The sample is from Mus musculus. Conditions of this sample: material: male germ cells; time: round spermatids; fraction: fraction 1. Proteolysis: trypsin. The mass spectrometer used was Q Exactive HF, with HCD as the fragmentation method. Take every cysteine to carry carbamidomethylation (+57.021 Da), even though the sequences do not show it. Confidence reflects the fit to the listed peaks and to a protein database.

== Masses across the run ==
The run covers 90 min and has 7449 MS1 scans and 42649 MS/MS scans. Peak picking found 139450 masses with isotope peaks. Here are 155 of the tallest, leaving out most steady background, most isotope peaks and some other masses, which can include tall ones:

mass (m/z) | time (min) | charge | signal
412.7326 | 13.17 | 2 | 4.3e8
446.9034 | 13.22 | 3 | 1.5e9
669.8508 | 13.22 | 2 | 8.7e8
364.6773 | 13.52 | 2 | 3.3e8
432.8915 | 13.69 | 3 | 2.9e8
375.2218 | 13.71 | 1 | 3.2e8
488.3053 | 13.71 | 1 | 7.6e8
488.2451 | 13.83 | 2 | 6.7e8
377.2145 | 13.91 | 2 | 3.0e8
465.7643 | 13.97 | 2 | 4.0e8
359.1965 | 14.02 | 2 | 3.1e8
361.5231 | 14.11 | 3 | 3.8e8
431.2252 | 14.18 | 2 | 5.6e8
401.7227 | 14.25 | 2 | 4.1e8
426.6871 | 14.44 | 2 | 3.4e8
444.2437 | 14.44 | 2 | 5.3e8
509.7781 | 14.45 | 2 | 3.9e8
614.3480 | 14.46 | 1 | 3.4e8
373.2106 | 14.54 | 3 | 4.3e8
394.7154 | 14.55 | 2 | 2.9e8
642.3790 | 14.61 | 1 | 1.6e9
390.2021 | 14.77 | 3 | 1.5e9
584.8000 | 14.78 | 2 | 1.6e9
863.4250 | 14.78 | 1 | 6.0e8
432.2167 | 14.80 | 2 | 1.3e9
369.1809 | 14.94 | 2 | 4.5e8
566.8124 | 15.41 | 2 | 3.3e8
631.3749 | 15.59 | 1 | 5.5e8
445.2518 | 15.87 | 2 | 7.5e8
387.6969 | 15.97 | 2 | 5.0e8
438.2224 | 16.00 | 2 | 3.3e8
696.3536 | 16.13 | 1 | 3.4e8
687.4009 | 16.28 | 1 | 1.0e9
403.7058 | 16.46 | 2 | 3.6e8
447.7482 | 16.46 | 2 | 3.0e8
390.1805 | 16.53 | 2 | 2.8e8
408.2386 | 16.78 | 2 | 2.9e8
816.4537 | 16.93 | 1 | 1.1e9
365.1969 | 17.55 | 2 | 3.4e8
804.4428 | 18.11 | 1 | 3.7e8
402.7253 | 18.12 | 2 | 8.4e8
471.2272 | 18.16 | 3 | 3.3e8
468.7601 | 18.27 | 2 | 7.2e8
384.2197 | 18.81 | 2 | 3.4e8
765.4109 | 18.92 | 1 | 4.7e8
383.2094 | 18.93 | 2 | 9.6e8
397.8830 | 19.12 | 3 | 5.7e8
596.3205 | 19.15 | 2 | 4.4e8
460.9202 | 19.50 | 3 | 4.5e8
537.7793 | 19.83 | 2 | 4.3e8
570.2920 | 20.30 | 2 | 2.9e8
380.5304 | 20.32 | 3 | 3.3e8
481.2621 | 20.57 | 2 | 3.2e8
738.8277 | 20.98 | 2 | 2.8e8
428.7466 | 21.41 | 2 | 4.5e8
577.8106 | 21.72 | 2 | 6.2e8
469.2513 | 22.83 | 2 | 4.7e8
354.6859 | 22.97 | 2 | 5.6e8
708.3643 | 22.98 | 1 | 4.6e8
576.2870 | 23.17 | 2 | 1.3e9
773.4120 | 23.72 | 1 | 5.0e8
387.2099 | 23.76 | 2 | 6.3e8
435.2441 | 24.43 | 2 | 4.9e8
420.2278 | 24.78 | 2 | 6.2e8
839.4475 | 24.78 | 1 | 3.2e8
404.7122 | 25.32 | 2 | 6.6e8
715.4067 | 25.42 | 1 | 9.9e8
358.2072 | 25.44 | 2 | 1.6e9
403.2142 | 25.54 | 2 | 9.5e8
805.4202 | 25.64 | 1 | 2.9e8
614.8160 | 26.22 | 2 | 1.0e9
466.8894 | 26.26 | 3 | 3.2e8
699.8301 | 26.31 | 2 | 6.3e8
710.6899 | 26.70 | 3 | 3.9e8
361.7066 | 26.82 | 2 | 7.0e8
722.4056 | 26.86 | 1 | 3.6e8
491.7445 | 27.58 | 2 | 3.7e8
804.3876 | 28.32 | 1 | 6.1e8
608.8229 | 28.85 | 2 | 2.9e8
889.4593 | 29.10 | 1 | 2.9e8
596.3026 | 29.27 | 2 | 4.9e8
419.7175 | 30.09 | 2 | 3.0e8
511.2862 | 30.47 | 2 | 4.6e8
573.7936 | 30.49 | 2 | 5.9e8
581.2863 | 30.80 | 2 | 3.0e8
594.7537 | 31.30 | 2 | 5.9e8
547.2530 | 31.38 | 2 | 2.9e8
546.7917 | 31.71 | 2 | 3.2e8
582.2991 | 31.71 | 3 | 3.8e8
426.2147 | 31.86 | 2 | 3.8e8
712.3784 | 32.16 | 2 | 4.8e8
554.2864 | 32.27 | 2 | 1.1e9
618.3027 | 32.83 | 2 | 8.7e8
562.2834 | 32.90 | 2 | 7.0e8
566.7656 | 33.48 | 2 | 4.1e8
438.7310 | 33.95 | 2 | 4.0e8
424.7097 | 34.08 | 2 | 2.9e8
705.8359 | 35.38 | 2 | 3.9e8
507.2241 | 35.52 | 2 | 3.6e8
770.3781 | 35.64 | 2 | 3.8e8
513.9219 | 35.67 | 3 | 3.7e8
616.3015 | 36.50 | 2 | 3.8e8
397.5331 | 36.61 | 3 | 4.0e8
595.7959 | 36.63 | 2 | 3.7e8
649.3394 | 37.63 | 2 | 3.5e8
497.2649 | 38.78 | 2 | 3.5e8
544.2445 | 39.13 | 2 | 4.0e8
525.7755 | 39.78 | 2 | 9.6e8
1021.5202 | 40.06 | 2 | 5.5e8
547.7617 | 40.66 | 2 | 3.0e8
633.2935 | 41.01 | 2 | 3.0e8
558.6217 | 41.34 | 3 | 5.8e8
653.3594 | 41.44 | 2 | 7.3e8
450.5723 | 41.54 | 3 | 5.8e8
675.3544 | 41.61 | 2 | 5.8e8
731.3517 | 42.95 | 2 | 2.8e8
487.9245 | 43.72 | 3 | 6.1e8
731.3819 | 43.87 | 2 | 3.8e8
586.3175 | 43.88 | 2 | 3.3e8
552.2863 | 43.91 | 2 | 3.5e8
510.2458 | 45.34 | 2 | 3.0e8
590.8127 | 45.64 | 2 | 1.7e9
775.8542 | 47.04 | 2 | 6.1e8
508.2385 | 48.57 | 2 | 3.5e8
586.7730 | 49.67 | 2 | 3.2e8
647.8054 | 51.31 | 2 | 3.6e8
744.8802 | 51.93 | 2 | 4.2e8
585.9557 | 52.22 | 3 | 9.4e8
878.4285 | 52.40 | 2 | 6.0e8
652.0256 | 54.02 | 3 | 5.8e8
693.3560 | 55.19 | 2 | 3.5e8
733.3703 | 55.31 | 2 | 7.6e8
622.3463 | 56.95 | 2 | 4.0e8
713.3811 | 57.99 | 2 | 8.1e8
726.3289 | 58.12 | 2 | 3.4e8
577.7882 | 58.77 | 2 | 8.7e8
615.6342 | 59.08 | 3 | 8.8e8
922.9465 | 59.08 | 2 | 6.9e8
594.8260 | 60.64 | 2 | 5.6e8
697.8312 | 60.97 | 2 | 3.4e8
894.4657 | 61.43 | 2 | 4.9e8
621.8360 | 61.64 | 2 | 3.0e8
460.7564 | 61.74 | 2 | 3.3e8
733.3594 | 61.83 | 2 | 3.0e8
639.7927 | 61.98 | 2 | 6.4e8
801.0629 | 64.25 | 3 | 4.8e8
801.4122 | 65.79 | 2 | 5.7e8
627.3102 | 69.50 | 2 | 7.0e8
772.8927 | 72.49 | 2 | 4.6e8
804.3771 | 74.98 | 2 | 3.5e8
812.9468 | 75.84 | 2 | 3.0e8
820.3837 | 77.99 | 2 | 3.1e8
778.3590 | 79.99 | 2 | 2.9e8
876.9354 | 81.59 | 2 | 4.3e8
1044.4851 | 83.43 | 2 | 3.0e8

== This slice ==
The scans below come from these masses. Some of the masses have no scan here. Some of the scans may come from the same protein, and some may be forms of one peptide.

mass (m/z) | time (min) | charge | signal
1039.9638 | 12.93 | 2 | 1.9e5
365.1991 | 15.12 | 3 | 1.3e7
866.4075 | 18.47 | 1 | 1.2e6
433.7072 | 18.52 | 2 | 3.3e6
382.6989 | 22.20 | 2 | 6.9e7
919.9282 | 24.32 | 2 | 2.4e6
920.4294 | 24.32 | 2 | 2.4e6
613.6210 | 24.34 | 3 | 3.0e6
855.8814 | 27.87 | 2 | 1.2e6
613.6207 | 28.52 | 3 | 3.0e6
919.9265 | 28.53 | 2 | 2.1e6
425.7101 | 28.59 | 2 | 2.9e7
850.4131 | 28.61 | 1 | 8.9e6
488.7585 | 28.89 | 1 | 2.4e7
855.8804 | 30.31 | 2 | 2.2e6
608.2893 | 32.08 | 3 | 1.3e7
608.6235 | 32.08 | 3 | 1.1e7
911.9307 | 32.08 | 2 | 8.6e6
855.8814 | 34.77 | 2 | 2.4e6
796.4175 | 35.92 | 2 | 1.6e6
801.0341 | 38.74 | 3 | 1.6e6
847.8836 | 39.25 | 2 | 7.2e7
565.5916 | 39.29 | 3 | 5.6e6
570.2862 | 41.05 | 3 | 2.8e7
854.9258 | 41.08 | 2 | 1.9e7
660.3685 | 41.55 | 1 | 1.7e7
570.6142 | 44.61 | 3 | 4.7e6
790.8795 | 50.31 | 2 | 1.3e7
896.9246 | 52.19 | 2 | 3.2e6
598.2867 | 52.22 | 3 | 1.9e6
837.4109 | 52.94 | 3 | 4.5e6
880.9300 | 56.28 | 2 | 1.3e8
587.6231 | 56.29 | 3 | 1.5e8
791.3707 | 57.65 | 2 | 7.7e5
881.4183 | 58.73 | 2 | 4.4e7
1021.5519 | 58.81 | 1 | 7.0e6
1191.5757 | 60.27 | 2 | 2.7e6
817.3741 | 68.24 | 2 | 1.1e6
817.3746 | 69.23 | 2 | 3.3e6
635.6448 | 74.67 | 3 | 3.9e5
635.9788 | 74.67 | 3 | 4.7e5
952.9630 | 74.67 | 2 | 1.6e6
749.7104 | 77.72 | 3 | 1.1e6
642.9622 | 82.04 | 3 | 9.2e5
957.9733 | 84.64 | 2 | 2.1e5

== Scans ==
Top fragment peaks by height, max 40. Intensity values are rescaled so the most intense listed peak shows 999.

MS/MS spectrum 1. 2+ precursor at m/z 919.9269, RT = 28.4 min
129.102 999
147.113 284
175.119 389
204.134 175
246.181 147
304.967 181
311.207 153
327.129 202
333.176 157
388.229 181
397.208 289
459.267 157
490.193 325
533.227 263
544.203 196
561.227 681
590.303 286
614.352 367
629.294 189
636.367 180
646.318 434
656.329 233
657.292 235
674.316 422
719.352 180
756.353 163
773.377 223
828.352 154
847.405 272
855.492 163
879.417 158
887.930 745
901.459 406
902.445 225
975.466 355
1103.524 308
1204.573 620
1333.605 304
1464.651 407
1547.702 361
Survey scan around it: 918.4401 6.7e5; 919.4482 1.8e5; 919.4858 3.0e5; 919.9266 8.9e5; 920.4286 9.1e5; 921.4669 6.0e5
Assignments: 887.930 parent-CH4SO++ | 1204.573 y10+ | 1464.651 y12+ | 175.119 y1+ | 975.466 y8+ | 490.193 int METQ | 1103.524 y9+ | 1333.605 y11+ | 590.303 y5+ | 847.405 y7+ | 388.229 y3+ | 719.352 y6+ | 459.267 y4+ | 311.207 b3-CH4SO+
First choice: KVM[Oxidation]METQQQEMANVR (very likely) or KVMM[Oxidation]ETQQQEMANVR (long shot)
Protein: Synaptonemal complex protein 3 (Sycp3, P70281)

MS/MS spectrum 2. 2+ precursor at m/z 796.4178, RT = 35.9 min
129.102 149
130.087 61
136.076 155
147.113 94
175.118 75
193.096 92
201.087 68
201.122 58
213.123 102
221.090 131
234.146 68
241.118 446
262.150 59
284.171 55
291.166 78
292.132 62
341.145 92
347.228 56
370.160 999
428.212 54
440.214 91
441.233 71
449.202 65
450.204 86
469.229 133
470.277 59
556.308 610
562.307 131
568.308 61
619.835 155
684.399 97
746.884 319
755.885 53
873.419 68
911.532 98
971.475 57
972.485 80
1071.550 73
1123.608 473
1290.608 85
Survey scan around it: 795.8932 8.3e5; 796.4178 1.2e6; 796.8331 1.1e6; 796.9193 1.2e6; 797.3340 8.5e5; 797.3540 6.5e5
Assignments: 370.160 b3+ | 556.308 y5+ | 1123.608 y11+ | 241.118 b2+ | 129.102 y1-H2O+ | 469.229 b4+ | 562.307 y11++ | 213.123 a2+ | 911.532 y9+ | 684.399 y6+ | 147.113 y1+ | 341.145 int PDGA | 440.214 int PDGAV | 441.233 a4+ | 568.308 int PDGAVK | 130.087 y1-NH3+
First choice: [Delta:H(2)C(2)]-VDEVPDGAVKPPTNK (toss-up)
Protein: PC4 and SFRS1-interacting protein (Psip1, Q99JF8), if the peptide is right

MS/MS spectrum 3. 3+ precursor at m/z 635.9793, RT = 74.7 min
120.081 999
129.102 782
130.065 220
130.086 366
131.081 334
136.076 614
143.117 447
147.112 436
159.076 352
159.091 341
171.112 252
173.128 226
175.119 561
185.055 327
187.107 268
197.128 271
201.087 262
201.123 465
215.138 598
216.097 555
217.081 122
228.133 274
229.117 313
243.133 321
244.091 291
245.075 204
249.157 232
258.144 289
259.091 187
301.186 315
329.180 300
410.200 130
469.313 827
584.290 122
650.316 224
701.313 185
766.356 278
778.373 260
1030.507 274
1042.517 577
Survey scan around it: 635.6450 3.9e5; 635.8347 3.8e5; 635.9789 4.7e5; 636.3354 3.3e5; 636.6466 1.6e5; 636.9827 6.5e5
Assignments: 129.102 y1-H2O+ | 216.097 b3+ | 147.112 y1+ | 130.086 y1-NH3+ | 159.076 b2+ | 131.081 a2+ | 301.186 a4+ | 329.180 b4+ | 244.091 int GGE | 258.144 y2-H2O+ | 778.373 y6+ | 650.316 y5+
First choice: SAGIIEDVGGEVQNM[Oxidation]LEK with an M+1 precursor (very likely)
Protein: Synaptonemal complex protein 3 (Sycp3, P70281)

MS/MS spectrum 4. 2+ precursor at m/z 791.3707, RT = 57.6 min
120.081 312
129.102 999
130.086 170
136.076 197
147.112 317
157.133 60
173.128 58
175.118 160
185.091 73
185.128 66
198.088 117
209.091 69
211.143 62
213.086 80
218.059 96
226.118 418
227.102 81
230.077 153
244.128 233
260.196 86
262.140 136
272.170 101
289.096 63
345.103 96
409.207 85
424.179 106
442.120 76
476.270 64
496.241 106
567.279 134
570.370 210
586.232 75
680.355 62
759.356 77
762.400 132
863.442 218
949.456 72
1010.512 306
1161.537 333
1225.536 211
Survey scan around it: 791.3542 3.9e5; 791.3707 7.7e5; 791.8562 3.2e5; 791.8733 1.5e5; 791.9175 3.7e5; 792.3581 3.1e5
Assignments: 129.102 y1-H2O+ | 147.112 y1+ | 120.081 F immonium | 1010.512 y9+ | 863.442 y8+ | 130.086 y1-NH3+ | 230.077 b2+ | 762.400 y7+ | 345.103 b3+ | 260.196 y2+ | 442.120 b4-NH3+ | 476.270 y4+
First choice: NN[Deamidated]DNLFTGTQSELK (toss-up) or N[Deamidated]NDNLFTGTQSELK (toss-up)
Protein: Synaptonemal complex protein 3 (Sycp3, P70281)

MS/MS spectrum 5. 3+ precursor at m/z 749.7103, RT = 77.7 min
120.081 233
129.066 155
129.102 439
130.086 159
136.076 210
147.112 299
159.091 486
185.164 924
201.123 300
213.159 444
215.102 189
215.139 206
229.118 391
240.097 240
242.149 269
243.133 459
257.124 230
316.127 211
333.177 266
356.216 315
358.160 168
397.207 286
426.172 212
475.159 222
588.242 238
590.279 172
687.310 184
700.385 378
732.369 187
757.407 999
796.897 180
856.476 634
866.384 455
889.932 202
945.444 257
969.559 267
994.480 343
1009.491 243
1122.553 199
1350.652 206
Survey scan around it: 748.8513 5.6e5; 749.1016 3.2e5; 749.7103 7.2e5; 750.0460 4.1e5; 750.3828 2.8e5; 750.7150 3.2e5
Assignments: 185.164 a2+ | 159.091 W immonium | 243.133 int EL | 866.384 y7+ | 213.159 b2+ | 129.102 y1-H2O+ | 229.118 int LD | 994.480 y8+ | 201.123 int LD-CO | 147.112 y1+ | 242.149 int LQ | 333.177 y3+ | 945.444 y15-NH3++ | 1009.491 y16-NH3++ | 120.081 F immonium | 257.124 int QQ | 316.127 int WE | 215.139 int EL-CO | 1350.652 y11+ | 889.932 y14++ | 1122.553 y9+ | 732.369 y12++ | 796.897 y13++ | 590.279 y5+ | 358.160 int ELD | 130.086 y1-NH3+
First choice: VLQQWELDIQKFEEQGEK (near certain)
Protein: Synaptonemal complex protein 3 (Sycp3, P70281)

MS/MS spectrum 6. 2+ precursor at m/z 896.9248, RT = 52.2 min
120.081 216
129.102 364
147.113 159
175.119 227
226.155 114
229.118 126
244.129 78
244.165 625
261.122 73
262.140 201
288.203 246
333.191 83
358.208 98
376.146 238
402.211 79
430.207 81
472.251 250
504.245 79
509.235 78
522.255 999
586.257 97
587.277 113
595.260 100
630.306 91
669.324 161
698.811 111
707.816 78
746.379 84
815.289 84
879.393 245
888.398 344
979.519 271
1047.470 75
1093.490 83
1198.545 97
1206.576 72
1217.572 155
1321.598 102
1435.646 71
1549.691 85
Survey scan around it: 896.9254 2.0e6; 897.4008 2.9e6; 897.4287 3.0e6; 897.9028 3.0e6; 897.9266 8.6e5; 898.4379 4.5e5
Assignments: 244.165 y2+ | 129.102 y1-H2O+ | 472.251 y4+ | 120.081 F immonium | 147.113 y1+ | 1217.572 y10+ | 226.155 y2-H2O+ | 587.277 y5+ | 1321.598 b11+ | 358.208 y3+ | 1549.691 b13+ | 746.379 b7+ | 333.191 b3+ | 1093.490 b9+ | 430.207 b4-NH3+ | 1047.470 y8+ | 1206.576 b10+ | 1435.646 b12+
First choice: KGFNEGLW[Dioxidation]EIDNNPK (very likely)
Protein: PC4 and SFRS1-interacting protein (Psip1, Q99JF8)

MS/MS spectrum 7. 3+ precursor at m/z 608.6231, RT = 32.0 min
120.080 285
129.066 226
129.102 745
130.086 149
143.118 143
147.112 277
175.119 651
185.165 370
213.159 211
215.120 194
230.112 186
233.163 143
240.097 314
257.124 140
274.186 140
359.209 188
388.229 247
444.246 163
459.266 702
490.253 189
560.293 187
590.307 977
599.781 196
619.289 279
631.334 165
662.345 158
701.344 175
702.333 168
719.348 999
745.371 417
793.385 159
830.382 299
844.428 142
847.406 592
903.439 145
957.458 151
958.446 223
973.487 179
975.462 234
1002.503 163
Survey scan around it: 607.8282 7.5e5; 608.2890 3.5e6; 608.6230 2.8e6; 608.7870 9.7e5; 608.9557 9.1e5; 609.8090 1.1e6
Assignments: 719.348 y6+ | 590.307 y5+ | 459.266 y4+ | 175.119 y1+ | 847.406 y7+ | 830.382 b7-H2O+ | 619.289 b5+ | 388.229 y3+ | 975.462 y8+ | 958.446 b8-H2O+ | 490.253 b4+ | 359.209 b3+ | 230.112 int TQ | 701.344 y6-H2O+ | 702.333 b6-H2O+ | 957.458 y8-H2O+ | 257.124 int QQ | 274.186 y2+
First choice: KVMMETQQQEMANVR with an M+1 precursor (near certain)
Protein: Synaptonemal complex protein 3 (Sycp3, P70281)

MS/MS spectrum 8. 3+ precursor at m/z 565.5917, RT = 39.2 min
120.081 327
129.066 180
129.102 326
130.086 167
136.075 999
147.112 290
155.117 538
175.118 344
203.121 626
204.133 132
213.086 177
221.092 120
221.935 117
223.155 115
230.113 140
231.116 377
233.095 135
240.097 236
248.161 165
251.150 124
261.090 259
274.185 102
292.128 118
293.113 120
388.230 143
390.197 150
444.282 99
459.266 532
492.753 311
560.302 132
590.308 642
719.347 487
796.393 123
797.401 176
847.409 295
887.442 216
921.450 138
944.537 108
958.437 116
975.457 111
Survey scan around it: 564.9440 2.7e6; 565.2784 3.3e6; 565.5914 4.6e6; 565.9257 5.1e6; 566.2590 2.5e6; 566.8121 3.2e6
Relative to scan 1, this peptide measures about 144.09 Da lighter. Recurring here: that scan's y1+, y3+, y4+, y5+, y6+, y7+ and y8+.
Assignments: 590.308 y5+ | 203.121 a2+ | 459.266 y4+ | 719.347 y6+ | 231.116 b2+ | 175.118 y1+ | 847.409 y7+ | 388.230 y3+ | 958.437 y8-NH3+ | 975.457 y8+ | 274.185 y2+
First choice: VMMETQQQEMANVR (near certain)
Protein: Synaptonemal complex protein 3 (Sycp3, P70281)

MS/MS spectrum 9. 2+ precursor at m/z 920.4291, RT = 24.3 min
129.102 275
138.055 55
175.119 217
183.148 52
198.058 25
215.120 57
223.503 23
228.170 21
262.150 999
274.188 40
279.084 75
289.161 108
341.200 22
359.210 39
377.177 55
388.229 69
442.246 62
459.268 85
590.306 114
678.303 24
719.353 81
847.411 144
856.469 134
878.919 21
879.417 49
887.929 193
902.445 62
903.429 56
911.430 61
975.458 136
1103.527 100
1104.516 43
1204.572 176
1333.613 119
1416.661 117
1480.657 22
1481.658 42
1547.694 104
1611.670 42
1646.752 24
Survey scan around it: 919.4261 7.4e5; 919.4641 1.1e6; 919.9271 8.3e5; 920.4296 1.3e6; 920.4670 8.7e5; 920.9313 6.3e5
Assignments: 175.119 y1+ | 887.929 parent-CH4SO++ | 1204.572 y10+ | 847.411 y7+ | 975.458 y8+ | 1333.613 y11+ | 590.306 y5+ | 1547.694 y13-CH4SO+ | 1103.527 y9+ | 459.268 y4+ | 719.353 y6+ | 279.084 int MM[Oxidation] | 388.229 y3+ | 442.246 y4-NH3+ | 911.430 parent-NH3++ | 1481.658 y12+ 13C | 1611.670 y13+ | 274.188 y2+ | 359.210 b3+ | 1646.752 b14-H2O+ | 341.200 b3-H2O+ | 1480.657 y12+ | 228.170 b2+
First choice: KVMM[Oxidation]ETQQQEMANVR with an M+1 precursor (near certain)
Protein: Synaptonemal complex protein 3 (Sycp3, P70281)

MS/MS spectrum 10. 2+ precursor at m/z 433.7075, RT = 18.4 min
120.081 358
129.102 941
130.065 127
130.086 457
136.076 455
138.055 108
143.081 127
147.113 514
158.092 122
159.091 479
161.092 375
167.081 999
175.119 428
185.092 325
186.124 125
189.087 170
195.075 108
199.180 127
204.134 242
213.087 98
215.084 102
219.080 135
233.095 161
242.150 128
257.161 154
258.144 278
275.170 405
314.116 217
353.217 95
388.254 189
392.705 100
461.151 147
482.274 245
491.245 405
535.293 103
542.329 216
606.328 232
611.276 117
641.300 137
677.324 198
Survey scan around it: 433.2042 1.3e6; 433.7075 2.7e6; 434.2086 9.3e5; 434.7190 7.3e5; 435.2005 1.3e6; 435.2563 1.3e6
Assignments: 129.102 y1-H2O+ | 147.113 y1+ | 130.086 y1-NH3+ | 275.170 y2+ | 258.144 y2-NH3+ | 606.328 y5+ | 314.116 b3-H2O+ | 542.329 y5-CH4SO+ | 388.254 y3+ | 233.095 a2+ | 257.161 y2-H2O+ | 461.151 b4-H2O+ | 535.293 y4+
First choice: EMAM[Oxidation]LQK (near certain)
Protein: Synaptonemal complex protein 3 (Sycp3, P70281)

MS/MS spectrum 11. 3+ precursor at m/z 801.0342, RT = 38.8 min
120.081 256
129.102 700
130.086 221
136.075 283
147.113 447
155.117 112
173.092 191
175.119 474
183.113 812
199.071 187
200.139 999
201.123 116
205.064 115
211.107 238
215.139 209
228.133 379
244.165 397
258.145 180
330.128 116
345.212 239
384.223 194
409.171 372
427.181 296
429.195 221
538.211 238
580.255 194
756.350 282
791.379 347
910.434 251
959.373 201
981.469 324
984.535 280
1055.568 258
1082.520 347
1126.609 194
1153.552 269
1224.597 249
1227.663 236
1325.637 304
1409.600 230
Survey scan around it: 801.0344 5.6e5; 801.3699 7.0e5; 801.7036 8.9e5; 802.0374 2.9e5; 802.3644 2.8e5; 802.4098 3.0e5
Assignments: 200.139 a2+ | 183.113 int VT-H2O | 129.102 y1-H2O+ | 147.113 y1+ | 244.165 y2+ | 228.133 b2+ | 1082.520 y10+ | 981.469 y9+ | 1325.637 y13+ | 427.181 b4-NH3+ | 984.535 y10-H3PO4+ | 1153.552 y11+ | 1055.568 y11-H3PO4+ | 910.434 y8+ | 1224.597 y12+ | 211.107 b2-NH3+ | 1227.663 y13-H3PO4+ | 130.086 y1-NH3+ | 959.373 b9-H2O+ | 1126.609 y12-H3PO4+ | 384.223 y4-H3PO4+ | 173.092 int TA | 201.123 int VT | 330.128 int EEA | 205.064 int GM[Oxidation]
First choice: QVDTEEAGM[Oxidation]VTAATASNVKAS[Phospho]PK (likely)
Protein: PC4 and SFRS1-interacting protein (Psip1, Q99JF8), if the peptide is right

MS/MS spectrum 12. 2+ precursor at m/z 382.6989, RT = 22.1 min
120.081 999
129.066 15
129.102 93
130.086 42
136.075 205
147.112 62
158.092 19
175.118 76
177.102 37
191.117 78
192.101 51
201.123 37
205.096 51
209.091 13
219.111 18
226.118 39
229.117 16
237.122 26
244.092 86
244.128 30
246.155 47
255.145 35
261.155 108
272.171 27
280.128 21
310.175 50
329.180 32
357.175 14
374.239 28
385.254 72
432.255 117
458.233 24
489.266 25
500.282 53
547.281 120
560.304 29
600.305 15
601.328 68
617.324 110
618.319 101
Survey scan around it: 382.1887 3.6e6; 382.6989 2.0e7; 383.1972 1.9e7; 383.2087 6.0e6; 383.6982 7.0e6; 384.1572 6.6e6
Assignments: 120.081 F immonium | 617.324 y6+ | 261.155 y2+ | 129.102 y1-H2O+ | 244.092 int GAD | 147.112 y1+ | 205.096 b2+ | 130.086 y1-NH3+ | 177.102 a2+ | 201.123 int DI-CO | 244.128 y2-NH3+ | 560.304 y5+ | 374.239 y3+ | 489.266 y4+ | 229.117 int DI | 129.066 int GA | 357.175 int GADI
First choice: FGADINK (near certain)
Protein: Synaptonemal complex protein 3 (Sycp3, P70281)

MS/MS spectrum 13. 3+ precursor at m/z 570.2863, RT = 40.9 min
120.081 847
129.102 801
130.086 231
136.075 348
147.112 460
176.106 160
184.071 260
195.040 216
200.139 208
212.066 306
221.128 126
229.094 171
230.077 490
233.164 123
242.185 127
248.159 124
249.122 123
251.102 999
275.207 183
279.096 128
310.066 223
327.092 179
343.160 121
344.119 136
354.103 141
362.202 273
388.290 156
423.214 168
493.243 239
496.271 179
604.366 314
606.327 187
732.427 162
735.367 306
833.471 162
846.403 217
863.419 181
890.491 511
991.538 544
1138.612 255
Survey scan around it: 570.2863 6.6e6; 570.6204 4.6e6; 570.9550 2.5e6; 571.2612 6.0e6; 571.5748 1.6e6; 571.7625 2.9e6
Assignments: 120.081 F immonium | 129.102 y1-H2O+ | 991.538 y9+ | 890.491 y8+ | 230.077 int ND | 147.112 y1+ | 604.366 y5+ | 212.066 b2-NH3+ | 1138.612 y10+ | 130.086 y1-NH3+ | 275.207 y2+ | 327.092 b3-NH3+ | 496.271 y9++ | 229.094 b2+ | 833.471 y7+ | 732.427 y6+ | 388.290 y3+ | 344.119 b3+ | 242.185 int LK | 221.128 int FT-CO | 249.122 int FT | 343.160 int DNL
First choice: NNDNLFTGTQSELKK (near certain)
Protein: Synaptonemal complex protein 3 (Sycp3, P70281)

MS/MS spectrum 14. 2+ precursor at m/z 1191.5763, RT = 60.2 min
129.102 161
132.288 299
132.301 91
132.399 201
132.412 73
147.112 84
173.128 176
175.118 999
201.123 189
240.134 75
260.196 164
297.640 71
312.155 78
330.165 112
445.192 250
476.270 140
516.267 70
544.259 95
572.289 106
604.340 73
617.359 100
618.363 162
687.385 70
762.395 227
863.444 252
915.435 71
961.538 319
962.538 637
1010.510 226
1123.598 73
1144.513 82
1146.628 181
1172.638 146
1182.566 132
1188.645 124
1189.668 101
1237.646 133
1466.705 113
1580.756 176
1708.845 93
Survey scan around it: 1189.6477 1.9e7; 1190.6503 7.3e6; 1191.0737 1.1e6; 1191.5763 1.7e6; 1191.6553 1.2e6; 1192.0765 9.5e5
Assignments: 863.444 y8+ | 445.192 b4+ | 762.395 y7+ | 1010.510 y9+ | 201.123 b2+ | 1580.756 y14+ | 173.128 a2+ | 260.196 y2+ | 129.102 y1-H2O+ | 476.270 y4+ | 1237.646 y11+ | 1182.566 parent-NH3++ | 1466.705 y13+ | 330.165 b3+ | 544.259 b5+ | 1708.845 y15+ | 147.112 y1+ | 1144.513 b10+ | 312.155 b3-H2O+ | 1123.598 y10+ | 915.435 b8+ | 516.267 a5+
First choice: SLEDVEKNNDNLFTGTQSELK with an M+1 precursor (near certain)
Protein: Synaptonemal complex protein 3 (Sycp3, P70281)

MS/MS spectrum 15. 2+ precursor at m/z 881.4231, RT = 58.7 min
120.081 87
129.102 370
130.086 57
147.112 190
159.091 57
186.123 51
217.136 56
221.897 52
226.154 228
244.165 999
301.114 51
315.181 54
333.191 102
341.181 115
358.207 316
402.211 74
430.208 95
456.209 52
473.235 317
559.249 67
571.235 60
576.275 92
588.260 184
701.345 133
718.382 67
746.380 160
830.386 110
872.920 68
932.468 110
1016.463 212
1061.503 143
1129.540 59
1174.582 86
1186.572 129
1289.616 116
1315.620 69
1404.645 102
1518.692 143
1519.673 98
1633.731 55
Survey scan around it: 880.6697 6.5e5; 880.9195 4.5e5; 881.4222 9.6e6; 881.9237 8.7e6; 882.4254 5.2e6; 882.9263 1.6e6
Relative to scan 6, the neutral mass is about 31.00 Da lighter. The peaks in common include that scan's b3+, b7+, y1+, y2+ and y3+. Shifted by that mass: scan 6's b12+ to 1404.645, b13+ to 1518.692, y8+ to 1016.463, y10+ to 1186.572.
Assignments: 244.165 y2+ | 129.102 y1-H2O+ | 473.235 y4+ | 358.207 y3+ | 226.154 y2-H2O+ | 1016.463 y8+ | 147.112 y1+ | 588.260 y5+ | 746.380 b7+ | 1061.503 b9+ | 1518.692 b13+ | 701.345 y6+ | 1186.572 y10+ | 1289.616 b11+ | 341.181 y3-NH3+ | 932.468 b8+ | 830.386 y7+ | 1404.645 b12+ | 333.191 b3+ | 430.208 b4-NH3+ | 576.275 b5+ | 120.081 F immonium | 1174.582 b10+ | 1315.620 y11+ | 718.382 a7+ | 559.249 b5-NH3+ | 571.235 y5-NH3+ | 1129.540 y9+ | 130.086 y1-NH3+ | 159.091 W immonium | 1633.731 y14+ | 315.181 b3-H2O+ | 456.209 y4-NH3+ | 186.123 b2+ | 301.114 int NEG
First choice: KGFNEGLWEIDN[Deamidated]NPK (very likely)
Protein: PC4 and SFRS1-interacting protein (Psip1, Q99JF8)

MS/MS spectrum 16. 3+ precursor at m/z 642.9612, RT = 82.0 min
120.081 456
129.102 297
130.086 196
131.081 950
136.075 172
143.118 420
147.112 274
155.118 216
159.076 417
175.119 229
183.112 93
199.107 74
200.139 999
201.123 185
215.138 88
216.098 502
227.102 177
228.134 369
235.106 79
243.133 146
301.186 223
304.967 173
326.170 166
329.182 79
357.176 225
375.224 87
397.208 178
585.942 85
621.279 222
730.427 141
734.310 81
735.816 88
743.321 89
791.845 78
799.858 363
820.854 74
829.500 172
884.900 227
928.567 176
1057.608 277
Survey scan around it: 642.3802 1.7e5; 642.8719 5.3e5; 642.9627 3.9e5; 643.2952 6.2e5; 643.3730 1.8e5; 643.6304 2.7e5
Assignments: 131.081 a2+ | 216.098 b3+ | 159.076 b2+ | 799.858 y14++ | 129.102 y1-H2O+ | 147.112 y1+ | 884.900 y16++ | 301.186 a4+ | 621.279 y11++ | 130.086 y1-NH3+ | 743.321 y13++ | 734.310 y13-H2O++ | 329.182 b4+
First choice: SAGIIEDVGGEVQNMLEK + a calcium ion in place of two protons (+37.947 Da) (site open) (toss-up)
Protein: Synaptonemal complex protein 3 (Sycp3, P70281), if the peptide is right

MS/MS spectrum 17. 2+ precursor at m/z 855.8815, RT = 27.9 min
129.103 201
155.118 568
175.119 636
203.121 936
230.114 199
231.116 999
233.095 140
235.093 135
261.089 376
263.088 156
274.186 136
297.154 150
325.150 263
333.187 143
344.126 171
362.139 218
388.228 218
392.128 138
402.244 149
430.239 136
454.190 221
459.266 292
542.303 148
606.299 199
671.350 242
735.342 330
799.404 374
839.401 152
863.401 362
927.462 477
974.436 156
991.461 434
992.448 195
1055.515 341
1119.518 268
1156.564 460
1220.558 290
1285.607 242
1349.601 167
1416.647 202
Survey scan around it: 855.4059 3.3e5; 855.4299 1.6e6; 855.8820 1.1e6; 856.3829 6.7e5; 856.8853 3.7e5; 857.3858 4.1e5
Against scan 8, the neutral mass is about 16.00 Da heavier. Shared peaks include scan 8's b2+, y1+, y2+, y3+ and y4+. Moved by the same mass: scan 8's y5+ to 606.299, y6+ to 735.342, y7+ to 863.401, y8+ to 991.461.
Assignments: 231.116 b2+ | 203.121 a2+ | 175.119 y1+ | 927.462 y8-CH4SO+ | 1156.564 y10-CH4SO+ | 991.461 y8+ | 261.089 int ME | 799.404 y7-CH4SO+ | 863.401 y7+ | 1055.515 y9-CH4SO+ | 735.342 y6+ | 459.266 y4+ | 1220.558 y10+ | 1119.518 y9+ | 1285.607 y11-CH4SO+ | 388.228 y3+ | 362.139 int MET | 1416.647 y12-CH4SO+ | 606.299 y5+ | 230.114 int TQ | 344.126 int MET-H2O | 1349.601 y11+ | 263.088 int MM | 974.436 y8-NH3+ | 542.303 y5-CH4SO+ | 233.095 int ME-CO | 392.128 int MME | 274.186 y2+ | 235.093 int MM-CO
First choice: VMMETQQQEM[Oxidation]ANVR (near certain)
Protein: Synaptonemal complex protein 3 (Sycp3, P70281)

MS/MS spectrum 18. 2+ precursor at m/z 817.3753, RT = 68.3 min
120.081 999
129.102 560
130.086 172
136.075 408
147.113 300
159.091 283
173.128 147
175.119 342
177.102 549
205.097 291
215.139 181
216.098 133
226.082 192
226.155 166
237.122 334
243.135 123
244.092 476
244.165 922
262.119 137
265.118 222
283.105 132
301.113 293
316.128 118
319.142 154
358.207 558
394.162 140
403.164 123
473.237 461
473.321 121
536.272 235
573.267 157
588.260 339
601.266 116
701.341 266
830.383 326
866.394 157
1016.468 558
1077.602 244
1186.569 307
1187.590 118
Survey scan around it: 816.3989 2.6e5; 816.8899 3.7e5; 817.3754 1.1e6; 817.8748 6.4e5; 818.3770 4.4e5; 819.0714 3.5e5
Relative to scan 15, this peptide measures about 128.10 Da lighter. Shared peaks include that scan's y2+, y3+, y4+, y5+, y6+, y7+, y8+ and y10+. Shifted by that mass: that scan's b3+ to 205.097 (b2+ here).
Assignments: 120.081 F immonium | 244.165 y2+ | 129.102 y1-H2O+ | 358.207 y3+ | 1016.468 y8+ | 177.102 a2+ | 244.092 int NE | 473.237 y4+ | 588.260 y5+ | 830.383 y7+ | 1186.569 y10+ | 147.113 y1+ | 301.113 int NEG | 205.097 b2+ | 159.091 W immonium | 701.341 y6+ | 226.082 int NE-H2O | 215.139 int EI-CO | 130.086 y1-NH3+ | 226.155 y2-H2O+ | 319.142 b3+ | 262.119 int FN | 216.098 int NE-CO | 283.105 int NEG-H2O | 243.135 int EI | 316.128 int WE | 601.266 b6-NH3+
First choice: GFNEGLWEIDN[Deamidated]NPK (very likely) or GFNEGLWEIDNN[Deamidated]PK (long shot)
Protein: PC4 and SFRS1-interacting protein (Psip1, Q99JF8)

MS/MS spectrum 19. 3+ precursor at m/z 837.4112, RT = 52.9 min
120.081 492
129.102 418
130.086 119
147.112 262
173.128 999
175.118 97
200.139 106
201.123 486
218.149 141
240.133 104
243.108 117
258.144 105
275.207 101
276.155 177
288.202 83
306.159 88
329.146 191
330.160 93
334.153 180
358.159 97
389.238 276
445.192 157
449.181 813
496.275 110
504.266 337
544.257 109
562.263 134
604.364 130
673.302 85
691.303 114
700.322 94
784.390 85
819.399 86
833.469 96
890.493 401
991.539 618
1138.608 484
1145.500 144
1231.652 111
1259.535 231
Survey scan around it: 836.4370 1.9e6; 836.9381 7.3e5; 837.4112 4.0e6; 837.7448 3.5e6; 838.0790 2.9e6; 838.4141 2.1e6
Relative to scan 13, the neutral mass is about 801.37 Da heavier. The peaks in common include that scan's y1+, y2+, y5+, y7+, y8+, y9+, y9++ and y10+. Shifted by that mass: scan 13's b3+ to 1145.500 (b10+ here).
Assignments: 173.128 a2+ | 991.539 y9+ | 120.081 F immonium | 201.123 b2+ | 1138.608 y10+ | 129.102 y1-H2O+ | 890.493 y8+ | 147.112 y1+ | 1259.535 b11+ | 445.192 b4+ | 1145.500 b10+ | 604.364 y5+ | 130.086 y1-NH3+ | 496.275 y9++ | 544.257 b5+ | 258.144 int EK | 240.133 int EK-H2O | 275.207 y2+ | 358.159 int LED | 833.469 y7+ | 673.302 b6+
First choice: SLEDVEKN[Deamidated]NDNLFTGTQSELKK (toss-up) or SLEDVEKNN[Deamidated]DNLFTGTQSELKK (toss-up) or SLEDVEKNNDN[Deamidated]LFTGTQSELKK (long shot)
Protein: Synaptonemal complex protein 3 (Sycp3, P70281)

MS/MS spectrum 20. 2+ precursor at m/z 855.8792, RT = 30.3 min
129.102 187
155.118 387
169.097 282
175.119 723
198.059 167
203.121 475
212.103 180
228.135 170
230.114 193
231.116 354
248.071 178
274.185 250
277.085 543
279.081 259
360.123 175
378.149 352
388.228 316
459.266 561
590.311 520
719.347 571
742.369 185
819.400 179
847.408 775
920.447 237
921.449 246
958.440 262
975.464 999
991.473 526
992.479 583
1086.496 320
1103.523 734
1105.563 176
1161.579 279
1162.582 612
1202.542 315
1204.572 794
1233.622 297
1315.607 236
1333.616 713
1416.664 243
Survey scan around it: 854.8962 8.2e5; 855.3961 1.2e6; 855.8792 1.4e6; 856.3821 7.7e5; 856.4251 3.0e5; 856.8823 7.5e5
Same precursor as scan 17, but 2 min later. A modification may sit on another residue here, which would move the fragments between the two sites. The peaks in common include scan 17's b2+, y1+, y2+, y3+ and y4+.
Assignments: 975.464 y8+ | 1204.572 y10+ | 847.408 y7+ | 1103.523 y9+ | 175.119 y1+ | 1333.616 y11+ | 719.347 y6+ | 459.266 y4+ | 277.085 int M[Oxidation]E | 590.311 y5+ | 203.121 a2+ | 231.116 b2+ | 378.149 b3+ | 1086.496 y9-NH3+ | 388.228 y3+ | 958.440 y8-NH3+ | 279.081 int MM[Oxidation] | 274.185 y2+ | 1315.607 y11-H2O+ | 230.114 int TQ | 212.103 int TQ-H2O
First choice: VMM[Oxidation]ETQQQEMANVR (near certain)
Protein: Synaptonemal complex protein 3 (Sycp3, P70281)

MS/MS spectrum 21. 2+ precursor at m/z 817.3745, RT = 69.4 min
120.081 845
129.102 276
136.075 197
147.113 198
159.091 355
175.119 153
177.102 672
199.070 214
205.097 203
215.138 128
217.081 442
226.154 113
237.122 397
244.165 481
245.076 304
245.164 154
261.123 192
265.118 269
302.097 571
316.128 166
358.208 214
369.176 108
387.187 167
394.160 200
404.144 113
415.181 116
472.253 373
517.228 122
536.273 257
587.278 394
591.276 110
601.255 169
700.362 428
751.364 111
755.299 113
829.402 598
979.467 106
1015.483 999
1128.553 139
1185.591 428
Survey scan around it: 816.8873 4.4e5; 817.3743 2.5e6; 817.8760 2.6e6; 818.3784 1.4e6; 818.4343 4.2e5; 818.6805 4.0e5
The same precursor as scan 18. A modification may sit on another residue here, which would move the fragments between the two sites. Shared peaks include that scan's b2+, y1+, y2+ and y3+.
Assignments: 1015.483 y8+ | 120.081 F immonium | 177.102 a2+ | 829.402 y7+ | 302.097 int N[Deamidated]EG | 244.165 y2+ | 217.081 int N[Deamidated]E-CO | 700.362 y6+ | 1185.591 y10+ | 587.278 y5+ | 472.253 y4+ | 159.091 W immonium | 245.076 int N[Deamidated]E | 129.102 y1-H2O+ | 358.208 y3+ | 205.097 b2+ | 147.113 y1+ | 601.255 b6-H2O+ | 316.128 int WE | 415.181 int N[Deamidated]EGL | 226.154 y2-H2O+
First choice: GFN[Deamidated]EGLWEIDNNPK (near certain)
Protein: PC4 and SFRS1-interacting protein (Psip1, Q99JF8)

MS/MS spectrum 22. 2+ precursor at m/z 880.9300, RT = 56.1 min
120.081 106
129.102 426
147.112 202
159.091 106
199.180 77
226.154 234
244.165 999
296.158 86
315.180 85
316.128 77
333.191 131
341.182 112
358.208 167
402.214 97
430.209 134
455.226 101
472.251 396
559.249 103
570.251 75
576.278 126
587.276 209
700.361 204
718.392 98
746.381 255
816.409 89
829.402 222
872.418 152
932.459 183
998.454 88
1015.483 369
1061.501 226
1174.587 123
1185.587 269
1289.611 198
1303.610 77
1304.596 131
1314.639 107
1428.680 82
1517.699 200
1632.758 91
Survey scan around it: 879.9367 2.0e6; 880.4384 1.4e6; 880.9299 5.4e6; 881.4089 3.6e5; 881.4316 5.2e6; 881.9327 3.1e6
Compared with scan 15, the neutral mass is about 0.99 Da lighter. Shared peaks include that scan's b7+, b8+, b9+, b10+, b11+, y1+, y2+ and y3+. Shifted by that mass: scan 15's b13+ to 1517.699, y4+ to 472.251, y5+ to 587.276, y6+ to 700.361, y7+ to 829.402.
Assignments: 244.165 y2+ | 129.102 y1-H2O+ | 472.251 y4+ | 1015.483 y8+ | 1185.587 y10+ | 746.381 b7+ | 226.154 y2-H2O+ | 1061.501 b9+ | 829.402 y7+ | 587.276 y5+ | 700.361 y6+ | 147.112 y1+ | 1517.699 b13+ | 1289.611 b11+ | 932.459 b8+ | 358.208 y3+ | 872.418 parent-NH3++ | 430.209 b4-NH3+ | 333.191 b3+ | 576.278 b5+ | 1174.587 b10+ | 341.182 y3-NH3+ | 1314.639 y11+ | 120.081 F immonium | 159.091 W immonium | 559.249 b5-NH3+ | 455.226 y4-NH3+ | 1632.758 y14+ | 998.454 y8-NH3+ | 315.180 b3-H2O+ | 1428.680 y12+ | 316.128 int WE | 570.251 y5-NH3+
First choice: KGFNEGLWEIDNNPK (near certain)
Protein: PC4 and SFRS1-interacting protein (Psip1, Q99JF8)

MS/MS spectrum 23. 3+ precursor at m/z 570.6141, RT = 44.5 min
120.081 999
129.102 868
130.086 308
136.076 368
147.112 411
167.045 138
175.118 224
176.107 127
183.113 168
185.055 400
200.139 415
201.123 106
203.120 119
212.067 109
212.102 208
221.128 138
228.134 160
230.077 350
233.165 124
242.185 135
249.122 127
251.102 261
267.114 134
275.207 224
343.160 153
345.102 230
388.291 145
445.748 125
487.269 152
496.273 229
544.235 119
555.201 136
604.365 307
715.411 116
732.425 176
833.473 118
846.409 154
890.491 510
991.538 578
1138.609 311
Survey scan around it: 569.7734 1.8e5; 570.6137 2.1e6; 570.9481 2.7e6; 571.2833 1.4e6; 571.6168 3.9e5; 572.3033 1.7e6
Relative to scan 13, the neutral mass is about 0.98 Da heavier. Recurring here: scan 13's y3+, y5+, y6+, y7+, y8+, y9+, y9++ and y10+. Shifted by that mass: that scan's b2+ to 230.077, b3+ to 345.102.
Assignments: 120.081 F immonium | 129.102 y1-H2O+ | 991.538 y9+ | 890.491 y8+ | 200.139 int NL-CO | 147.112 y1+ | 230.077 b2+ | 1138.609 y10+ | 130.086 y1-NH3+ | 604.365 y5+ | 345.102 b3+ | 496.273 y9++ | 275.207 y2+ | 732.425 y6+ | 228.134 int NL | 343.160 int DNL | 487.269 y9-H2O++ | 388.291 y3+ | 221.128 int FT-CO | 555.201 b5-NH3+ | 242.185 int LK | 249.122 int FT | 445.748 y8++ | 833.473 y7+ | 212.067 b2-H2O+
First choice: NN[Deamidated]DNLFTGTQSELKK (toss-up) or N[Deamidated]NDNLFTGTQSELKK (toss-up)
Protein: Synaptonemal complex protein 3 (Sycp3, P70281)

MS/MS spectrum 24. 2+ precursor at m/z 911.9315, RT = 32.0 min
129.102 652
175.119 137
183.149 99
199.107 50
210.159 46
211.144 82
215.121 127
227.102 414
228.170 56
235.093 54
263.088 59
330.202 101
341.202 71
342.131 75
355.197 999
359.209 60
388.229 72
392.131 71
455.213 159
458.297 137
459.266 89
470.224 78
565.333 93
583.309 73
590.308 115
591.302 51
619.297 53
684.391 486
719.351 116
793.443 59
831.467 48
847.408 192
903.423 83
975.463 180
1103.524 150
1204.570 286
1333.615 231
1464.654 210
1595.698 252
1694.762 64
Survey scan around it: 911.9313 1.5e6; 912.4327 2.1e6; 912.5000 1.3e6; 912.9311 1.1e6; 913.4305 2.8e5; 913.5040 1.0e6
Relative to scan 1, this peptide measures about 15.99 Da lighter. The peaks in common include that scan's y5+, y6+, y7+, y8+, y9+, y10+, y11+ and y12+.
Assignments: 1204.570 y10+ | 1595.698 y13+ | 1333.615 y11+ | 1464.654 y12+ | 847.408 y7+ | 975.463 y8+ | 1103.524 y9+ | 175.119 y1+ | 719.351 y6+ | 590.308 y5+ | 459.266 y4+ | 903.423 parent-NH3++ | 211.144 b2-NH3+ | 388.229 y3+ | 341.202 b3-H2O+ | 392.131 int MME | 1694.762 y14+ | 359.209 b3+ | 228.170 b2+ | 619.297 b5+ | 591.302 a5+ | 210.159 b2-H2O+
First choice: KVMMETQQQEMANVR (near certain)
Protein: Synaptonemal complex protein 3 (Sycp3, P70281)

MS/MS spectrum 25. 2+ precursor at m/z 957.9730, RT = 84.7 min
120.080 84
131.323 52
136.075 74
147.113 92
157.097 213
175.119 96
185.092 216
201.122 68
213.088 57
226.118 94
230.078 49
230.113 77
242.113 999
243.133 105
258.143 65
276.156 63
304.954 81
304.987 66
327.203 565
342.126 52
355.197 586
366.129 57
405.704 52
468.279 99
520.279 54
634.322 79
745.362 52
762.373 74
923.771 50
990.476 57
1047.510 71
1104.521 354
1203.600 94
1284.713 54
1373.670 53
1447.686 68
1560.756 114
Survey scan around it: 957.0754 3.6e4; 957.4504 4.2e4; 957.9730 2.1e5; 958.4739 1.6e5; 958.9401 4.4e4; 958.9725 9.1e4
Assignments: 242.113 b3+ | 355.197 b4+ | 327.203 a4+ | 1104.521 y10+ | 185.092 b2+ | 157.097 a2+ | 1560.756 y14+ | 243.133 int IE | 468.279 b5+ | 1203.600 y11+ | 147.113 y1+ | 634.322 y5+ | 762.373 y6+ | 1047.510 y9+ | 1447.686 y13+ | 258.143 y2-H2O+ | 276.156 y2+ | 520.279 y4+ | 745.362 y6-NH3+
First choice: [Delta:H(2)C(2)]-SAGIIEDVGGEVQNMLEK (very likely)
Protein: Synaptonemal complex protein 3 (Sycp3, P70281)

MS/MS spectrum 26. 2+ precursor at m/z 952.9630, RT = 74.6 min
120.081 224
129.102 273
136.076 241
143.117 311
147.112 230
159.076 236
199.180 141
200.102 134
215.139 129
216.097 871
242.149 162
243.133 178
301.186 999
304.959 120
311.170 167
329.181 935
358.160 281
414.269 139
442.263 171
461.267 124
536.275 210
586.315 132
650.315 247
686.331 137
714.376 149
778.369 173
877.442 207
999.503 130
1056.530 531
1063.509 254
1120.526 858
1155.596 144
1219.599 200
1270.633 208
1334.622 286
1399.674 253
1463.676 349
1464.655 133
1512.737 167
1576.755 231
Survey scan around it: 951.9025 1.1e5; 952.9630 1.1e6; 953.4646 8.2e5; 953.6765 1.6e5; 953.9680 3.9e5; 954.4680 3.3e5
Assignments: 301.186 a4+ | 329.181 b4+ | 216.097 b3+ | 1120.526 y10+ | 1056.530 y10-CH4SO+ | 1463.676 y13+ | 1334.622 y12+ | 358.160 int IED | 129.102 y1-H2O+ | 1063.509 y9+ | 1399.674 y13-CH4SO+ | 650.315 y5+ | 159.076 b2+ | 1576.755 y14+ | 147.112 y1+ | 536.275 y4+ | 877.442 y7+ | 1219.599 y11+ | 243.133 int IE | 778.369 y6+ | 442.263 b5+ | 311.170 b4-H2O+ | 242.149 int AGI | 714.376 y6-CH4SO+ | 1155.596 y11-CH4SO+ | 414.269 a5+ | 686.331 b7+ | 586.315 y5-CH4SO+ | 999.503 y9-CH4SO+ | 215.139 int IE-CO
First choice: SAGIIEDVGGEVQNM[Oxidation]LEK (near certain)
Protein: Synaptonemal complex protein 3 (Sycp3, P70281)

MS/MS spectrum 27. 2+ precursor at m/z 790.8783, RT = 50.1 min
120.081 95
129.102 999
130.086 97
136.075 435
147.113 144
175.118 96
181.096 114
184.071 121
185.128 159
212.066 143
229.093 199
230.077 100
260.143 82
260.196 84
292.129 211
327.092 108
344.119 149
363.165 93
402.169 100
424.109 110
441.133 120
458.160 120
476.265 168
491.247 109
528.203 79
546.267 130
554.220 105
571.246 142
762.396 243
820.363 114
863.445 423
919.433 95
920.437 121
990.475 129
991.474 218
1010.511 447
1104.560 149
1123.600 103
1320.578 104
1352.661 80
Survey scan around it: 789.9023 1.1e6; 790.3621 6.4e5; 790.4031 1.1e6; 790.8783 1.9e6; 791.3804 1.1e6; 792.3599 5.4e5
Against scan 13, this peptide measures about 128.10 Da lighter. Recurring here: that scan's b2+, b3+ and y1+. Shifted by that mass: scan 13's y3+ to 260.196 (y2+ here), y5+ to 476.265 (y4+ here), y8+ to 762.396 (y7+ here), y9+ to 863.445 (y8+ here), y10+ to 1010.511 (y9+ here).
Assignments: 129.102 y1-H2O+ | 1010.511 y9+ | 863.445 y8+ | 762.396 y7+ | 229.093 b2+ | 476.265 y4+ | 344.119 b3+ | 147.113 y1+ | 212.066 b2-NH3+ | 571.246 b5+ | 458.160 b4+ | 441.133 b4-NH3+ | 327.092 b3-NH3+ | 554.220 b5-NH3+ | 1123.600 y10+ | 230.077 int ND | 130.086 y1-NH3+ | 120.081 F immonium | 260.196 y2+ | 1352.661 y12+
First choice: NNDNLFTGTQSELK (near certain)
Protein: Synaptonemal complex protein 3 (Sycp3, P70281)

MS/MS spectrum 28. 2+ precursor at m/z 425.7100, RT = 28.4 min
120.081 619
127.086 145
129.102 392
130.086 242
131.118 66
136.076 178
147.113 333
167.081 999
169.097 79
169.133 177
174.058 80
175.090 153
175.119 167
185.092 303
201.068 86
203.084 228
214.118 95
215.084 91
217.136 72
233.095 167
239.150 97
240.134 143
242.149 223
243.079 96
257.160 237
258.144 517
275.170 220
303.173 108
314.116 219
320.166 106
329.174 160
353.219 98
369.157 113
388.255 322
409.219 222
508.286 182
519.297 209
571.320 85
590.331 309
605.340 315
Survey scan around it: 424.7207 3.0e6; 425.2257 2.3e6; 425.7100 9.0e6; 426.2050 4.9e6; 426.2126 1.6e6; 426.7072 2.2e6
Compared with scan 10, the neutral mass is about 16.00 Da lighter. Shared peaks include that scan's y1+, y2+ and y3+. Shifted by that mass: that scan's y4+ to 519.297, y5+ to 590.331.
Assignments: 258.144 y2-NH3+ | 129.102 y1-H2O+ | 147.113 y1+ | 388.255 y3+ | 590.331 y5+ | 130.086 y1-NH3+ | 257.160 y2-H2O+ | 275.170 y2+ | 314.116 b3-H2O+ | 519.297 y4+ | 233.095 a2+ | 243.079 b2-H2O+
First choice: EMAMLQK (near certain)
Protein: Synaptonemal complex protein 3 (Sycp3, P70281)

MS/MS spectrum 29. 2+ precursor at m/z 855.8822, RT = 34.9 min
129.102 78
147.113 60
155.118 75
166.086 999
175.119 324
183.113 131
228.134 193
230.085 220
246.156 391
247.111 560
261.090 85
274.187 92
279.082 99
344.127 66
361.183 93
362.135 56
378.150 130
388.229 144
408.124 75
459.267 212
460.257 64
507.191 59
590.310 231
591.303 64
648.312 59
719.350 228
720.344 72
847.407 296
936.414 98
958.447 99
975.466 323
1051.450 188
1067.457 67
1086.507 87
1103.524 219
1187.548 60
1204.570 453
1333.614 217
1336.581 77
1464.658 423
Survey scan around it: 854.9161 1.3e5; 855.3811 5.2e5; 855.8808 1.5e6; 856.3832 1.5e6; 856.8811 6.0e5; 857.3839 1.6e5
The same precursor as scan 17, but 7 min later. A modification may sit on another residue here, which would move the fragments between the two sites. The peaks in common include that scan's y1+, y2+, y3+ and y4+.
Assignments: 247.111 b2+ | 1204.570 y10+ | 1464.658 y12+ | 175.119 y1+ | 975.466 y8+ | 847.407 y7+ | 590.310 y5+ | 719.350 y6+ | 1103.524 y9+ | 1333.614 y11+ | 459.267 y4+ | 388.229 y3+ | 183.113 b2-CH4SO+ | 378.150 b3+ | 279.082 int M[Oxidation]M | 958.447 y8-NH3+ | 274.187 y2+ | 1086.507 y9-NH3+ | 261.090 int ME | 408.124 int M[Oxidation]ME | 344.127 int MET-H2O | 1187.548 y10-NH3+ | 507.191 b4+ | 362.135 int MET
First choice: VM[Oxidation]METQQQEMANVR (near certain)
Protein: Synaptonemal complex protein 3 (Sycp3, P70281)

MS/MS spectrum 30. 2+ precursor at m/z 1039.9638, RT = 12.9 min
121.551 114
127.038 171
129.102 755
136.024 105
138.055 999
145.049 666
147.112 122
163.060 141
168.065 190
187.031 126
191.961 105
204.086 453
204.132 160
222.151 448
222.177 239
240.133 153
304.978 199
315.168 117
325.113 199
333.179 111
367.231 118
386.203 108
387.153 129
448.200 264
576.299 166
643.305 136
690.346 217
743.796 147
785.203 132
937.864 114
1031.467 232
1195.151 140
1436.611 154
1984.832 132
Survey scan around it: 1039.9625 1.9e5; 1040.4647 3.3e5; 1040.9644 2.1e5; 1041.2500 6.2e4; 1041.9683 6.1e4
Assignments: 129.102 y1-H2O+ | 448.200 y4+ | 1031.467 parent-NH3++ | 690.346 y6+ | 576.299 y5+ | 204.132 y2+ | 1436.611 y12+ | 240.133 b2-NH3+ | 743.796 b12-NH3++ | 643.305 b5+ | 387.153 int QEE | 147.112 y1+ | 315.168 y3-H2O+ | 333.179 y3+ | 386.203 b3+
First choice: KQEEQMETEQQNKDEGK (near certain)
Protein: PC4 and SFRS1-interacting protein (Psip1, Q99JF8)

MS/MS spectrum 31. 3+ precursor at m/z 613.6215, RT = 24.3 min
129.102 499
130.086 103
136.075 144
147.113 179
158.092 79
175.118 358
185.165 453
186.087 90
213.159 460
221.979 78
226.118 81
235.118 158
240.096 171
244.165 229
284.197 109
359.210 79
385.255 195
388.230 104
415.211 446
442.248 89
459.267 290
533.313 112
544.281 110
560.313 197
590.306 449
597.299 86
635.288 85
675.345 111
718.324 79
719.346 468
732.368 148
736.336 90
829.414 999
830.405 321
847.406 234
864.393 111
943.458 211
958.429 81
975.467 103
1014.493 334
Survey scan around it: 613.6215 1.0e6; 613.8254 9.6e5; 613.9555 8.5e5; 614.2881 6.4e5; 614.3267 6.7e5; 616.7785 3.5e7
The same neutral mass as scan 1, in a different charge state, but 4 min earlier. A modification may sit on another residue here, which would move the fragments between the two sites. Recurring here: scan 1's y1+, y3+, y4+, y5+, y6+, y7+ and y8+.
Assignments: 719.346 y6+ | 590.306 y5+ | 175.118 y1+ | 459.267 y4+ | 847.406 y7+ | 864.393 b7+ | 388.230 y3+ | 975.467 y8+ | 736.336 b6+ | 186.087 int AN | 442.248 b4-CH4SO+ | 635.288 b5+ | 359.210 b3+ | 718.324 b6-H2O+ | 158.092 y1-NH3+
First choice: KVMM[Oxidation]ETQQQEMANVR (very likely) or KVM[Oxidation]METQQQEMANVR (long shot)
Protein: Synaptonemal complex protein 3 (Sycp3, P70281)

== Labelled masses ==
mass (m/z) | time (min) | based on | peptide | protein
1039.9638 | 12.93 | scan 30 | KQEEQMETEQQNKDEGK | Psip1
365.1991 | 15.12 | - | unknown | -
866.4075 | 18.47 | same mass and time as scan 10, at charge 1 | EMAM[Oxidation]LQK | Sycp3
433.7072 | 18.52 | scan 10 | EMAM[Oxidation]LQK | Sycp3
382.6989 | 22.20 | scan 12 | FGADINK | Sycp3
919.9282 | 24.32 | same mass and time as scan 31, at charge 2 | KVMM[Oxidation]ETQQQEMANVR (site uncertain) | Sycp3
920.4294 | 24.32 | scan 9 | KVMM[Oxidation]ETQQQEMANVR with an M+1 precursor | Sycp3
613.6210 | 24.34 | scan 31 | KVMM[Oxidation]ETQQQEMANVR (site uncertain) | Sycp3
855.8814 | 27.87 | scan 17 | VMMETQQQEM[Oxidation]ANVR | Sycp3
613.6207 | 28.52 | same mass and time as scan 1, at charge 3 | KVM[Oxidation]METQQQEMANVR (site uncertain) | Sycp3
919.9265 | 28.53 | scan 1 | KVM[Oxidation]METQQQEMANVR (site uncertain) | Sycp3
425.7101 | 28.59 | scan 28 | EMAMLQK | Sycp3
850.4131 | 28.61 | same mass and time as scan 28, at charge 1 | EMAMLQK | Sycp3
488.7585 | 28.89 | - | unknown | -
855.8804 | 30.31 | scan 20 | VMM[Oxidation]ETQQQEMANVR | Sycp3
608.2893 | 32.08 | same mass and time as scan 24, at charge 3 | KVMMETQQQEMANVR | Sycp3
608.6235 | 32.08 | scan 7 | KVMMETQQQEMANVR with an M+1 precursor | Sycp3
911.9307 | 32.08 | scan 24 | KVMMETQQQEMANVR | Sycp3
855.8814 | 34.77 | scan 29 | VM[Oxidation]METQQQEMANVR | Sycp3
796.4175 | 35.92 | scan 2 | [Delta:H(2)C(2)]-VDEVPDGAVKPPTNK (only a guess) | Psip1, if the peptide is right
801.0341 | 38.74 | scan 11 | QVDTEEAGM[Oxidation]VTAATASNVKAS[Phospho]PK (uncertain) | Psip1, if the peptide is right
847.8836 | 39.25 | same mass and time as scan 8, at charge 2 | VMMETQQQEMANVR | Sycp3
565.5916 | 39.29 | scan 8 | VMMETQQQEMANVR | Sycp3
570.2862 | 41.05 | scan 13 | NNDNLFTGTQSELKK | Sycp3
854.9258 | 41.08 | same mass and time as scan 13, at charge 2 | NNDNLFTGTQSELKK | Sycp3
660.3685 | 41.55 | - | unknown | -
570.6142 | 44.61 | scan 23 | NN[Deamidated]DNLFTGTQSELKK (site uncertain) | Sycp3
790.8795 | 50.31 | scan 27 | NNDNLFTGTQSELK | Sycp3
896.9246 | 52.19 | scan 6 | KGFNEGLW[Dioxidation]EIDNNPK | Psip1
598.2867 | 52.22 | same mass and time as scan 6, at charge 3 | KGFNEGLW[Dioxidation]EIDNNPK | Psip1
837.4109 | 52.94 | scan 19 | SLEDVEKN[Deamidated]NDNLFTGTQSELKK (site uncertain) | Sycp3
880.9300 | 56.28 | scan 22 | KGFNEGLWEIDNNPK | Psip1
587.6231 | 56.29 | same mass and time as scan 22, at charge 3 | KGFNEGLWEIDNNPK | Psip1
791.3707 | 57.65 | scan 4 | NN[Deamidated]DNLFTGTQSELK (site uncertain) | Sycp3
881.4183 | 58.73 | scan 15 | KGFNEGLWEIDN[Deamidated]NPK | Psip1
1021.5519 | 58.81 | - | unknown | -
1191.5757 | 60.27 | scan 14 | SLEDVEKNNDNLFTGTQSELK with an M+1 precursor | Sycp3
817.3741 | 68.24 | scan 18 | GFNEGLWEIDN[Deamidated]NPK (site uncertain) | Psip1
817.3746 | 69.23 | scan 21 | GFN[Deamidated]EGLWEIDNNPK | Psip1
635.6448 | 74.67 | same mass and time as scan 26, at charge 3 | SAGIIEDVGGEVQNM[Oxidation]LEK | Sycp3
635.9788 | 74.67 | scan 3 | SAGIIEDVGGEVQNM[Oxidation]LEK with an M+1 precursor | Sycp3
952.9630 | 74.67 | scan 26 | SAGIIEDVGGEVQNM[Oxidation]LEK | Sycp3
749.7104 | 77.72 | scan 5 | VLQQWELDIQKFEEQGEK | Sycp3
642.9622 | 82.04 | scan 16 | SAGIIEDVGGEVQNMLEK plus a calcium ion in place of two protons (+37.947 Da), site not determined (only a guess) | Sycp3, if the peptide is right
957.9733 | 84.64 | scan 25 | [Delta:H(2)C(2)]-SAGIIEDVGGEVQNMLEK | Sycp3

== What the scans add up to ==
- Scans 1, 3, 4, 5, 7, 8, 9, 10, 12, 13, 14, 17, 19, 20, 23, 24, 25, 26, 27, 28, 29 and 31: 10 peptides of Synaptonemal complex protein 3 (Sycp3, P70281). These scans cover residues 77-101, 150-167 and 203-246 of its 254 residues. Scan 16 may belong here too.
- Scans 6, 15, 18, 21, 22 and 30: 3 peptides of PC4 and SFRS1-interacting protein (Psip1, Q99JF8). These scans cover residues 75-89 and 315-331 of its 528 residues. Scans 2 and 11 may belong here too.